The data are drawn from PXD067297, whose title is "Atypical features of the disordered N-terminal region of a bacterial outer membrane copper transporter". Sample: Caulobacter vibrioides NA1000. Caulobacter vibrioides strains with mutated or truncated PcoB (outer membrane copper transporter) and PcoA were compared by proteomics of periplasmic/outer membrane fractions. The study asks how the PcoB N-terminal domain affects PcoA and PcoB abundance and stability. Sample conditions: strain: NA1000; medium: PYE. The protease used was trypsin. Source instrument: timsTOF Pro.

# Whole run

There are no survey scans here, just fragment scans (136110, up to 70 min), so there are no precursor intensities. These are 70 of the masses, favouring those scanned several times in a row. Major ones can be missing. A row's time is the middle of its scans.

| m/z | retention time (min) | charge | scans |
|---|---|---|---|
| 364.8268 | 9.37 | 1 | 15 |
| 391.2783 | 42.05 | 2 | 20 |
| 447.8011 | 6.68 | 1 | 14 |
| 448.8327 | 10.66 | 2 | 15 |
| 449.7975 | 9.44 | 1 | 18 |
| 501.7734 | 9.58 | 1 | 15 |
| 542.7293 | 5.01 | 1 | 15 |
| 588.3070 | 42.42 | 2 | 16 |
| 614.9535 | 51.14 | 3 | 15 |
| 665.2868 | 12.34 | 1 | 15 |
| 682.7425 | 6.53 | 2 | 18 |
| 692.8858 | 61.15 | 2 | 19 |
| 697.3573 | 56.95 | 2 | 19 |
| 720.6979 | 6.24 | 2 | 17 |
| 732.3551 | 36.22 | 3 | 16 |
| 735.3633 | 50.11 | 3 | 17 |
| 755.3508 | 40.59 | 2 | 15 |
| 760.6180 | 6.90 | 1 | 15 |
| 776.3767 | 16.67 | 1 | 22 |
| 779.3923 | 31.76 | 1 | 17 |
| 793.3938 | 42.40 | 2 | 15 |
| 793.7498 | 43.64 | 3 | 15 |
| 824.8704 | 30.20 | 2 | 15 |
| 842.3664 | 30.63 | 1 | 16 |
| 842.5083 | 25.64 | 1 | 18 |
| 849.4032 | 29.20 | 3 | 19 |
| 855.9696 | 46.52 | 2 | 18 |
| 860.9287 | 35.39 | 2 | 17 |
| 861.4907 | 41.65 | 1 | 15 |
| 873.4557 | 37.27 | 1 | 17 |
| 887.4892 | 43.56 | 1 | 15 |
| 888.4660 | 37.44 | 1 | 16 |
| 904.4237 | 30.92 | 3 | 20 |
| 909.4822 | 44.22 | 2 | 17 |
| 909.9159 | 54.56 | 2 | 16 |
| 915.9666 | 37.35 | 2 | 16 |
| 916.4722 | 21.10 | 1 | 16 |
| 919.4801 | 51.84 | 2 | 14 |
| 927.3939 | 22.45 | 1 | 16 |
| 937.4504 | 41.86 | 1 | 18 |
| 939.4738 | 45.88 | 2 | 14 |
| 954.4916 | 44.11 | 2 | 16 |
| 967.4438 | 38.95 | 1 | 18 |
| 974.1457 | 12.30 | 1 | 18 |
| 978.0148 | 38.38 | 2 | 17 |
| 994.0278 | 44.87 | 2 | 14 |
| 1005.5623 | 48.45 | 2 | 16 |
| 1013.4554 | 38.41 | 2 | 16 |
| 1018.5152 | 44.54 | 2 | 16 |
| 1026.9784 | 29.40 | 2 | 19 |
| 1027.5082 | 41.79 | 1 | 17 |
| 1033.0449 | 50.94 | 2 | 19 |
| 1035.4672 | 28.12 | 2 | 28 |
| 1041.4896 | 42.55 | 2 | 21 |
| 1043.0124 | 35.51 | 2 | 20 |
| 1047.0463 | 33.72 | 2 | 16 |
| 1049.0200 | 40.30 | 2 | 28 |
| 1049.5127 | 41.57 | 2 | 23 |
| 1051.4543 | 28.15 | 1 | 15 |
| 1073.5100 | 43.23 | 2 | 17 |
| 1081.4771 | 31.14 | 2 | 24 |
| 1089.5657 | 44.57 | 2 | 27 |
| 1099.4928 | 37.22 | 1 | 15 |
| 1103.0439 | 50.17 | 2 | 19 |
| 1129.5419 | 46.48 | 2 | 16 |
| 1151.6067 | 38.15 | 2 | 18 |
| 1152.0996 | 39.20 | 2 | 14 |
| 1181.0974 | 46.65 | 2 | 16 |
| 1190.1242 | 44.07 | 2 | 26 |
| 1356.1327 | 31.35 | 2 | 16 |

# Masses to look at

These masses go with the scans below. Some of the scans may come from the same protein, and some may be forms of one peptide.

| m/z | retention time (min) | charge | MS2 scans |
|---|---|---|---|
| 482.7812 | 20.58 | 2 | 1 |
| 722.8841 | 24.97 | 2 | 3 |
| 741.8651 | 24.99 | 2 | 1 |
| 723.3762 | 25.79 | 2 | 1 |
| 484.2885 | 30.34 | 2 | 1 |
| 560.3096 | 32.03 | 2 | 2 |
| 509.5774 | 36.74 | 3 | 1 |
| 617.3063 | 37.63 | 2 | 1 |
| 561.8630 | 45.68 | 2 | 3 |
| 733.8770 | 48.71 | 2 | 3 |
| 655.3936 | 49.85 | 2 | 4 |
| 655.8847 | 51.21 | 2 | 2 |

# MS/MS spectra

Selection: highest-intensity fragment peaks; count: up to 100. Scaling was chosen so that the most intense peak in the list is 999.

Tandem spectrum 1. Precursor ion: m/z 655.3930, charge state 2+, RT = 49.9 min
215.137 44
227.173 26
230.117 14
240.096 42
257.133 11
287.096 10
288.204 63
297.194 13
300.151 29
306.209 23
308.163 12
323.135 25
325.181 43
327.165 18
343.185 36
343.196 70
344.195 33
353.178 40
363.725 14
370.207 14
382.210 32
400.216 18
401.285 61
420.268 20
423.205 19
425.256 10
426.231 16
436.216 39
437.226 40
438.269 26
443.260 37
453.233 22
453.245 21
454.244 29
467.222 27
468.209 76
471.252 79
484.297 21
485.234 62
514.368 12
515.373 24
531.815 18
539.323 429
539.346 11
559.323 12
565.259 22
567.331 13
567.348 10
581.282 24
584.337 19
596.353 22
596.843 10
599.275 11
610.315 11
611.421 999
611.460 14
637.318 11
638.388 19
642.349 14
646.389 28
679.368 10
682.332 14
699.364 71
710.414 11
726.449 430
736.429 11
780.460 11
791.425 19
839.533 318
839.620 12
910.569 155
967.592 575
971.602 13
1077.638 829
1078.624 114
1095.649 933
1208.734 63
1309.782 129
Best match: TIQGALDPLLLR, probability 0.99
Source protein: Uroporphyrinogen decarboxylase (hemE, B8GW41)
Identified fragments: 288.204 (y2) | 401.285 (y3) | 514.368 (y4) | 611.421 (y5) | 726.449 (y6) | 363.725 (y6++) | 839.533 (y7) | 420.268 (y7++) | 910.569 (y8) | 967.592 (y9) | 484.297 (y9++) | 1095.649 (y10) | 1208.734 (y11) | 215.137 (b2) | 343.196 (b3) | 400.216 (b4) | 471.252 (b5) | 584.337 (b6) | 699.364 (b7) | 1077.638 (y10-H2O) | 1078.624 (y10-NH3) | 539.323 (y10-H2O++) | 596.353 (y11-NH3++) | 382.210 (b4-H2O) | 453.245 (b5-H2O) | 682.332 (b7-NH3) | 443.260 (a5) | 646.389 (prec-H2O++) | 1309.782 (prec) | 227.173 (internal LL) | 300.151 (internal ALD) | 370.207 (internal IQGA)

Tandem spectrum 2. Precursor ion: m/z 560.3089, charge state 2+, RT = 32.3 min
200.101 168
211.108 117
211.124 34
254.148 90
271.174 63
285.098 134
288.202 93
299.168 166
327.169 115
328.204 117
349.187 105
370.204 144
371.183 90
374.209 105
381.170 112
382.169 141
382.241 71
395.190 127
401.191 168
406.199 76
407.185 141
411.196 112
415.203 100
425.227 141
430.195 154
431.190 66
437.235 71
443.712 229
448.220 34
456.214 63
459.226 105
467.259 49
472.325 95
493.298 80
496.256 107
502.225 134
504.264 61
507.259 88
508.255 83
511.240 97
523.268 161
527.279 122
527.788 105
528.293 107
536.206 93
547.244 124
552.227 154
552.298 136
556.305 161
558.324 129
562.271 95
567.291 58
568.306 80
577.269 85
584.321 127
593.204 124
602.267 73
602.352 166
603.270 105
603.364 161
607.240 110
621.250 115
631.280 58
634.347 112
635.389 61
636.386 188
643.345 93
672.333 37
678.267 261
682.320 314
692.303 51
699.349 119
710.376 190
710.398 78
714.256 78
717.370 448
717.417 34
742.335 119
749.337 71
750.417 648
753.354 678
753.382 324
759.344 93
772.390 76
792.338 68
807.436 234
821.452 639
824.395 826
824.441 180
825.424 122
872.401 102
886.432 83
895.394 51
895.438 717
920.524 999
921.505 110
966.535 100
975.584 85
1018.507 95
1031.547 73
Best match: AQVADYALLR, probability 0.99
Source protein: Lipoprotein (CCNA_01344, A0A0H3C7V0)
Identified fragments: 288.202 (y2) | 472.325 (y4) | 635.389 (y5) | 750.417 (y6) | 821.452 (y7) | 920.524 (y8) | 200.101 (b2) | 299.168 (b3) | 370.204 (b4) | 1031.547 (y9-NH3) | 631.280 (b6-NH3) | 271.174 (a3)

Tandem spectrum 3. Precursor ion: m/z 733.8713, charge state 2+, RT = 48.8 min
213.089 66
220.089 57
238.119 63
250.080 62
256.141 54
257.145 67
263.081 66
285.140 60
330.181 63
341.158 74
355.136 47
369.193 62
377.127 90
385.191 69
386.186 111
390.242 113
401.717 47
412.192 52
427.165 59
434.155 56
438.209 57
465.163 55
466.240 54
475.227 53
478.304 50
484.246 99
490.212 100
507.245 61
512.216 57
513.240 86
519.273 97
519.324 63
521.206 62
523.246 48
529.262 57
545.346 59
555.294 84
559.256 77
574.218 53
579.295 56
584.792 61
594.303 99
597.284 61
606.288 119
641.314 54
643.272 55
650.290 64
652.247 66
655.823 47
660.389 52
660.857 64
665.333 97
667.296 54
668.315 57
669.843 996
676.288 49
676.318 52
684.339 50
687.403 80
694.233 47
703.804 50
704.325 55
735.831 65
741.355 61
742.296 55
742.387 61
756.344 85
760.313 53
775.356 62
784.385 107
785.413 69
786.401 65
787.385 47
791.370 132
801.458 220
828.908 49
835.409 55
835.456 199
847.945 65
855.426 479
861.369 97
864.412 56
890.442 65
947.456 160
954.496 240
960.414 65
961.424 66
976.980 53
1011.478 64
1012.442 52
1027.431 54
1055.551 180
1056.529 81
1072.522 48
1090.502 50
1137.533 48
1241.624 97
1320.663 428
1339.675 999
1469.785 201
Best match: GAPWTVATYMIEK, probability 0.99
Source protein: Uroporphyrinogen decarboxylase (hemE, B8GW41)
Identified fragments: 855.426 (y7) | 954.496 (y8) | 1055.551 (y9) | 1241.624 (y10) | 669.843 (y11++) | 412.192 (b4) | 513.240 (b5) | 784.385 (b8) | 947.456 (b9) | 519.273 (y9-H2O++) | 1320.663 (y11-H2O) | 594.303 (b6-H2O) | 665.333 (b7-H2O) | 555.294 (internal PWTVA)

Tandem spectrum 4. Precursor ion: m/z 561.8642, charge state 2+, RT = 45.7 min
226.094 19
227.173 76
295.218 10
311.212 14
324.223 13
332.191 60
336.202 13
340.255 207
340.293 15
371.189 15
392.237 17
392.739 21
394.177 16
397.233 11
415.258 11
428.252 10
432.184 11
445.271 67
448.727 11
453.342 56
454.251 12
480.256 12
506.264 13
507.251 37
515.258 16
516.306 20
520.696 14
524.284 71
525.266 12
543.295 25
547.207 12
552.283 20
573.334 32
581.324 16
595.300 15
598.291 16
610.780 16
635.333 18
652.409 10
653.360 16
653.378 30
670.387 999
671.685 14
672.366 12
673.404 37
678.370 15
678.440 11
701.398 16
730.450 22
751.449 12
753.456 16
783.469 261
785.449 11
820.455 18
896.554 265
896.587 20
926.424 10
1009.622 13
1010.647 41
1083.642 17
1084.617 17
Best match: ILLIPGALGQK, probability 0.99
Source protein: Uroporphyrinogen decarboxylase (hemE, B8GW41)
Identified fragments: 332.191 (y3) | 445.271 (y4) | 516.306 (y5) | 573.334 (y6) | 670.387 (y7) | 783.469 (y8) | 392.237 (y8++) | 896.554 (y9) | 1009.622 (y10) | 227.173 (b2) | 340.255 (b3) | 453.342 (b4) | 678.440 (b7) | 428.252 (y4-NH3) | 653.360 (y7-NH3)

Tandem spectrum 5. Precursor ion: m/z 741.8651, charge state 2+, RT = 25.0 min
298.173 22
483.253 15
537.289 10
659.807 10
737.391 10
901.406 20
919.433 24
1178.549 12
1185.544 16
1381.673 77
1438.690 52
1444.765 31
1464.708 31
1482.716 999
Best match: TPVQGVALDTSASAK and a potassium ion in place of a proton (+37.956 Da), position not fixed by the fragments, probability 0.40 or something unlisted, probability 0.60
Source protein: Uroporphyrinogen decarboxylase (hemE, B8GW41), if the peptide is right
Identified fragments: 901.406 (y9) | 1185.544 (y12) | 1381.673 (y14) | 298.173 (b3) | 483.253 (b5) | 919.433 (b9) | 1178.549 (b12) | 1482.716 (prec)

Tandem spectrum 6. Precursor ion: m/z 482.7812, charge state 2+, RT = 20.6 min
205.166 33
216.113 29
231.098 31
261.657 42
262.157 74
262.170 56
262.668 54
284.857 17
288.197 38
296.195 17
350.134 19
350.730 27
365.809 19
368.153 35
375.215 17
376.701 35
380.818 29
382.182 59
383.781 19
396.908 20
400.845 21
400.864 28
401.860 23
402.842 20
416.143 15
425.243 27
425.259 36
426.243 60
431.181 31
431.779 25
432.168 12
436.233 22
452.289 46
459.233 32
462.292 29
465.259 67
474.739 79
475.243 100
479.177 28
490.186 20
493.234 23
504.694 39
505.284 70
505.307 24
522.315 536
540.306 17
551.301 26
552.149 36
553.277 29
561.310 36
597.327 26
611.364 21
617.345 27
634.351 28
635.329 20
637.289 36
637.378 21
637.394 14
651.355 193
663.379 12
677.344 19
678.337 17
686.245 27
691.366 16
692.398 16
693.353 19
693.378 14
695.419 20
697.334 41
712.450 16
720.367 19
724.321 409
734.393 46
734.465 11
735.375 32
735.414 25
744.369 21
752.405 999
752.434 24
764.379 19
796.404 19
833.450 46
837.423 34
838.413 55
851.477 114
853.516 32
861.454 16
Best match: LVTQ[Deamidated]PHIR, probability 0.99
Source protein: Uroporphyrinogen decarboxylase (hemE, B8GW41)
Identified fragments: 425.259 (y3) | 522.315 (y4) | 261.657 (y4++) | 651.355 (y5) | 752.405 (y6) | 376.701 (y6++) | 851.477 (y7) | 426.243 (y7++) | 540.306 (b5) | 505.284 (y4-NH3) | 734.393 (y6-H2O) | 735.375 (y6-NH3) | 833.450 (y7-H2O) | 296.195 (b3-H2O) | 425.243 (b4-H2O) | 231.098 (internal TQ[Deamidated])

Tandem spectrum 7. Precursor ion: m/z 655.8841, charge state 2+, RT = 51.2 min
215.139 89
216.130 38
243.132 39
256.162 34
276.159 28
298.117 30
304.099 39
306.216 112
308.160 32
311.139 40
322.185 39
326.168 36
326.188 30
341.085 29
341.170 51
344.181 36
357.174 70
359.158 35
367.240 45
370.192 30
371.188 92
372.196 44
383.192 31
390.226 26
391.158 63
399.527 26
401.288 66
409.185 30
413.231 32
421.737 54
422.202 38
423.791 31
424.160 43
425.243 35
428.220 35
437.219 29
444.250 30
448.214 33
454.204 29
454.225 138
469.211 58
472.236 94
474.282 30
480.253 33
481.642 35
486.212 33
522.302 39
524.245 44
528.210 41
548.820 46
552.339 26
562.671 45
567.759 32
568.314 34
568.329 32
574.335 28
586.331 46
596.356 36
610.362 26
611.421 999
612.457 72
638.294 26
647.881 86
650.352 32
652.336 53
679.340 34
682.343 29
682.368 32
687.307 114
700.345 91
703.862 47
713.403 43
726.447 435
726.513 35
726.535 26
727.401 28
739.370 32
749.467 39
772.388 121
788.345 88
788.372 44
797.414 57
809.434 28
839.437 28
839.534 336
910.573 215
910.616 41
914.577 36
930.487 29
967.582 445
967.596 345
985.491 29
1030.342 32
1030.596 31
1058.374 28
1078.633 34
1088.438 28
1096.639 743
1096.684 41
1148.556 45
Compared with scan 1, the neutral mass is about 0.98 Da heavier. The peaks in common include scan 1's b2, y3, y5, y6, y7, y8 and y9. Shifted by that mass: scan 1's b3 to 344.181, b5 to 472.236, b7 to 700.345, y10 to 1096.639.
Best match: TIQ[Deamidated]GALDPLLLR, probability 0.99
Source protein: Uroporphyrinogen decarboxylase (hemE, B8GW41)
Identified fragments: 401.288 (y3) | 611.421 (y5) | 726.447 (y6) | 839.534 (y7) | 910.573 (y8) | 967.596 (y9) | 1096.639 (y10) | 548.820 (y10++) | 215.139 (b2) | 344.181 (b3) | 472.236 (b5) | 700.345 (b7) | 797.414 (b8) | 1078.633 (y10-H2O) | 596.356 (y11-H2O++) | 326.168 (b3-H2O) | 383.192 (b4-H2O) | 454.225 (b5-H2O) | 682.343 (b7-H2O) | 243.132 (internal IQ[Deamidated]) | 357.174 (internal GALD)

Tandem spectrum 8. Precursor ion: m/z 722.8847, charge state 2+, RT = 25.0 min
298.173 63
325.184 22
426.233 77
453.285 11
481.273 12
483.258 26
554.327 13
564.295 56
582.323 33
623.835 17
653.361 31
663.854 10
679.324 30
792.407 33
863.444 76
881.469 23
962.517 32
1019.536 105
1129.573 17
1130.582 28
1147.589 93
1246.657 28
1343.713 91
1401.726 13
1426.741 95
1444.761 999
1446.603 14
Best match: TPVQGVALDTSASAK, probability 0.99
Source protein: Uroporphyrinogen decarboxylase (hemE, B8GW41)
Identified fragments: 564.295 (y6) | 679.324 (y7) | 792.407 (y8) | 863.444 (y9) | 962.517 (y10) | 1019.536 (y11) | 1147.589 (y12) | 1246.657 (y13) | 623.835 (y13++) | 1343.713 (y14) | 298.173 (b3) | 426.233 (b4) | 483.258 (b5) | 582.323 (b6) | 653.361 (b7) | 881.469 (b9) | 1129.573 (y12-H2O) | 663.854 (y14-NH3++) | 554.327 (a6) | 1444.761 (prec) | 325.184 (internal PVQ) | 481.273 (internal PVQGV)

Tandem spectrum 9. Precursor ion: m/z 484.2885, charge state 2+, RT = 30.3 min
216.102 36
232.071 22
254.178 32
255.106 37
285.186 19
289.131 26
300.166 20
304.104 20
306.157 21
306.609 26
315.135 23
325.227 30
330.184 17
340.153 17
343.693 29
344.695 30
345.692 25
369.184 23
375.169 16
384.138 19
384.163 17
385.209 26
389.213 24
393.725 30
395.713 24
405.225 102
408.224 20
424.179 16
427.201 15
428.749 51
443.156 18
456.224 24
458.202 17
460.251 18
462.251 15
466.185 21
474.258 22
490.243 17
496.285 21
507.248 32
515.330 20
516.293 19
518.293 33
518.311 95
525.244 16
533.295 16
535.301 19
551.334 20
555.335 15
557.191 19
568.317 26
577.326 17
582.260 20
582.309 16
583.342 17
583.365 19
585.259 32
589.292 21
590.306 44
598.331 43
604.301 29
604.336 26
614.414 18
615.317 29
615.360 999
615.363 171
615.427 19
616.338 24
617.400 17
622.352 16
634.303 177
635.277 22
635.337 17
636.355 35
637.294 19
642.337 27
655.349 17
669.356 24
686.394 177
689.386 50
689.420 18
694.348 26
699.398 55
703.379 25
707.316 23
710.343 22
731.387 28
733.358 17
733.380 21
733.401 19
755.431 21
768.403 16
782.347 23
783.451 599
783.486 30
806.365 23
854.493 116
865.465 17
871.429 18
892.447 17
Best match: IAPAPIVMR, probability 0.99
Source protein: Methyltransferase (CCNA_01246, A0A0H3C7H4)
Identified fragments: 306.157 (y2) | 405.225 (y3) | 518.311 (y4) | 615.363 (y5) | 686.394 (y6) | 783.451 (y7) | 854.493 (y8) | 289.131 (y2-NH3) | 598.331 (y5-NH3)

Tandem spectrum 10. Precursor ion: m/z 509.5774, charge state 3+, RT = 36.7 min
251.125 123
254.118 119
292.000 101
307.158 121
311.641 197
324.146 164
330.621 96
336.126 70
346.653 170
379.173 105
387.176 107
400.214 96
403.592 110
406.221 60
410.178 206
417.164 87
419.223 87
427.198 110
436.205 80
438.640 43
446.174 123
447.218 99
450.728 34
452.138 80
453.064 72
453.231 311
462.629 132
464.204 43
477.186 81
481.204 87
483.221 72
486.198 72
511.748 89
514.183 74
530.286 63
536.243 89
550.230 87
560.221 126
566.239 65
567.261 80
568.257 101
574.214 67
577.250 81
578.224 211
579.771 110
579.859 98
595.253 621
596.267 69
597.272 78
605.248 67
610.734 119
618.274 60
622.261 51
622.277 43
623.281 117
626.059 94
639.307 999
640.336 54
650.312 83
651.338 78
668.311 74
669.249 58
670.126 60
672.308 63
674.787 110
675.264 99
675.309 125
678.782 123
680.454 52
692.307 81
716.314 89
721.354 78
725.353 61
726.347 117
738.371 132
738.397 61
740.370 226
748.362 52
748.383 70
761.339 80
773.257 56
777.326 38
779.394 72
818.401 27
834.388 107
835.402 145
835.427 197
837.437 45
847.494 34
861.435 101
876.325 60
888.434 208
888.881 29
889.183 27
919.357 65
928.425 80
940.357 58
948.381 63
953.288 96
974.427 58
Best match: GQSHANPPVWFMR, probability 0.99
Source protein: Uroporphyrinogen decarboxylase (hemE, B8GW41)
Identified fragments: 453.231 (y3) | 639.307 (y4) | 738.371 (y5) | 835.427 (y6) | 410.178 (b4) | 595.253 (b6) | 692.307 (b7) | 346.653 (b7++) | 888.434 (b9) | 436.205 (y3-NH3) | 622.277 (y4-NH3) | 311.641 (y4-NH3++) | 721.354 (y5-NH3) | 818.401 (y6-NH3) | 726.347 (y12-H2O++) | 577.250 (b6-H2O) | 578.224 (b6-NH3) | 668.311 (b12-NH3++) | 567.261 (a6)

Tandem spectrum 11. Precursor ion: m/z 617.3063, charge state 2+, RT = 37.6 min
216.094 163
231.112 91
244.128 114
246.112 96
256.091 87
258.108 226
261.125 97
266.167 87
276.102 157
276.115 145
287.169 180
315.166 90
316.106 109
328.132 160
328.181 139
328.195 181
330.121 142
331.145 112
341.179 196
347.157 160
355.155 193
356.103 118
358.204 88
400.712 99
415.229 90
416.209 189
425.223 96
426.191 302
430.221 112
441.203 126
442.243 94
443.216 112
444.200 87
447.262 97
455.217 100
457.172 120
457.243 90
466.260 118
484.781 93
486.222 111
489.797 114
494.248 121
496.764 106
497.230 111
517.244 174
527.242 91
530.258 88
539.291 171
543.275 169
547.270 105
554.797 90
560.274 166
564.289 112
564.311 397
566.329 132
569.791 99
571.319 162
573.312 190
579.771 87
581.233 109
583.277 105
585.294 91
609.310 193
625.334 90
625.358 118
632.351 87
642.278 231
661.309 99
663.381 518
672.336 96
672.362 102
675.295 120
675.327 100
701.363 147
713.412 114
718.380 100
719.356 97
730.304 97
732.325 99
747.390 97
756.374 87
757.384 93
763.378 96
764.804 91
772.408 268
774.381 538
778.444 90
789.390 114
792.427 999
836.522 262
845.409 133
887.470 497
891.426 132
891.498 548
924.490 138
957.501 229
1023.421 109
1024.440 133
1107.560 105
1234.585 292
Best match: VSGAAMSGLLAQE, probability 0.85 or something unlisted, probability 0.15
Source protein: Methyltransferase (CCNA_01246, A0A0H3C7H4)
Identified fragments: 276.115 (y2) | 347.157 (y3) | 244.128 (b3) | 315.166 (b4) | 517.244 (b6) | 661.309 (b8) | 774.381 (b9) | 887.470 (b10) | 258.108 (y2-H2O) | 443.216 (y4-NH3) | 756.374 (b9-H2O) | 287.169 (a4)

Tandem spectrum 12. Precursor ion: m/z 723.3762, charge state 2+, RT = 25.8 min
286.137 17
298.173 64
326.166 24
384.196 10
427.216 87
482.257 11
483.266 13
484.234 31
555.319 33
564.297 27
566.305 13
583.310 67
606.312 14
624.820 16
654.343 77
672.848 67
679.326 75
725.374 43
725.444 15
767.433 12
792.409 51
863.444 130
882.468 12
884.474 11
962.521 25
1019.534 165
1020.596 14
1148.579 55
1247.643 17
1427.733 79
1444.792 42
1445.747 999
Relative to scan 8, this peptide measures about 0.98 Da heavier. The peaks in common include scan 8's b3, y6, y7, y8, y9, y10 and y11. Shifted by that mass: scan 8's b4 to 427.216, b5 to 484.234, b6 to 583.310, b7 to 654.343, b9 to 882.468.
Best match: TPVQ[Deamidated]GVALDTSASAK, probability 0.99
Source protein: Uroporphyrinogen decarboxylase (hemE, B8GW41)
Identified fragments: 564.297 (y6) | 679.326 (y7) | 792.409 (y8) | 863.444 (y9) | 962.521 (y10) | 1019.534 (y11) | 1148.579 (y12) | 1247.643 (y13) | 672.848 (y14++) | 298.173 (b3) | 427.216 (b4) | 484.234 (b5) | 583.310 (b6) | 654.343 (b7) | 767.433 (b8) | 882.468 (b9) | 1445.747 (prec) | 286.137 (internal VQ[Deamidated]G) | 482.257 (internal PVQ[Deamidated]GV)

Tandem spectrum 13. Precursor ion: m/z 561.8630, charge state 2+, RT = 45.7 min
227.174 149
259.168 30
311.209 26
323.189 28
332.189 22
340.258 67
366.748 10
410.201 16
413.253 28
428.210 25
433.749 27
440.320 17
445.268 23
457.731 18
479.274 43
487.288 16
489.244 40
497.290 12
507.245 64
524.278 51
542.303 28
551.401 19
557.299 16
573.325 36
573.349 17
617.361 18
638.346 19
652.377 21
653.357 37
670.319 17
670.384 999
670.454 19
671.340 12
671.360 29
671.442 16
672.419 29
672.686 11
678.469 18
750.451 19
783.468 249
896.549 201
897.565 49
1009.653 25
The same precursor as scan 4 and at about the same time. Shared peaks include scan 4's b2, b3, y3, y4, y6, y7, y8 and y9.
Best match: ILLIPGALGQK, probability 0.99
Source protein: Uroporphyrinogen decarboxylase (hemE, B8GW41)
Identified fragments: 332.189 (y3) | 445.268 (y4) | 573.325 (y6) | 670.384 (y7) | 783.468 (y8) | 896.549 (y9) | 227.174 (b2) | 340.258 (b3) | 653.357 (y7-NH3) | 524.278 (internal PGALGQ)

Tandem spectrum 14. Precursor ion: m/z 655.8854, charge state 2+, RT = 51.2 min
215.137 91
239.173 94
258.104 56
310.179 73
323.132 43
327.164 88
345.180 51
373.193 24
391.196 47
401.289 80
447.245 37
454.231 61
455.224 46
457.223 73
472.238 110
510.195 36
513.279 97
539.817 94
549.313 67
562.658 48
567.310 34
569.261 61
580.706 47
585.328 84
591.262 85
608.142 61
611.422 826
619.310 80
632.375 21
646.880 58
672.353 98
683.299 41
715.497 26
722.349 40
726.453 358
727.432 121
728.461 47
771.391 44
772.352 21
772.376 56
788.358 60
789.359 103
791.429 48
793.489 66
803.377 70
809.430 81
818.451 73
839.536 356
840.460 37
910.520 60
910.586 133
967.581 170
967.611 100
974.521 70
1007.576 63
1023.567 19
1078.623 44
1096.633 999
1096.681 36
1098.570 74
Same precursor as scan 7 and at about the same time. The peaks in common include scan 7's b5, y3, y5, y6, y7, y8, y9 and y10.
Best match: TIQ[Deamidated]GALDPLLLR, probability 0.99
Source protein: Uroporphyrinogen decarboxylase (hemE, B8GW41)
Identified fragments: 401.289 (y3) | 611.422 (y5) | 726.453 (y6) | 839.536 (y7) | 910.586 (y8) | 967.581 (y9) | 1096.633 (y10) | 215.137 (b2) | 472.238 (b5) | 585.328 (b6) | 1023.567 (b10) | 1078.623 (y10-H2O) | 539.817 (y10-H2O++) | 454.231 (b5-H2O) | 567.310 (b6-H2O) | 646.880 (prec-H2O++)

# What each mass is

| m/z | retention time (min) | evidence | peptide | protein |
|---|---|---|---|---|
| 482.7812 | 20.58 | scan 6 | LVTQ[Deamidated]PHIR | hemE |
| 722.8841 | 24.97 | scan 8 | TPVQGVALDTSASAK | hemE |
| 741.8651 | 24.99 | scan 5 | TPVQGVALDTSASAK plus a potassium ion in place of a proton (+37.956 Da), site not determined (only a guess) | hemE, if the peptide is right |
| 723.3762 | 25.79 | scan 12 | TPVQ[Deamidated]GVALDTSASAK | hemE |
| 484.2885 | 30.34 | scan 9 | IAPAPIVMR | Methyltransferase (A0A0H3C7H4) |
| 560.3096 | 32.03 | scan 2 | AQVADYALLR | Lipoprotein (A0A0H3C7V0) |
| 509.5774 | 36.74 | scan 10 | GQSHANPPVWFMR | hemE |
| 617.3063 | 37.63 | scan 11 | VSGAAMSGLLAQE | Methyltransferase (A0A0H3C7H4) |
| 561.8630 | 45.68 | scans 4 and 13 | ILLIPGALGQK | hemE |
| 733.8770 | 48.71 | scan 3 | GAPWTVATYMIEK | hemE |
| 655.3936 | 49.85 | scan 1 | TIQGALDPLLLR | hemE |
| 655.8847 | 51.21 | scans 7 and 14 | TIQ[Deamidated]GALDPLLLR | hemE |

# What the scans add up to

- Scans 1, 3, 4, 6, 7, 8, 10, 12, 13 and 14: 6 peptides of Uroporphyrinogen decarboxylase (hemE, B8GW41). These scans cover residues 20-32, 83-93, 149-161, 224-231, 263-277 and 287-298 of its 351 residues. Scan 5 may belong here too.
- Scans 9 and 11: 2 peptides of Methyltransferase (CCNA_01246, A0A0H3C7H4). These scans cover residues 5-13 and 255-267 of its 303 residues.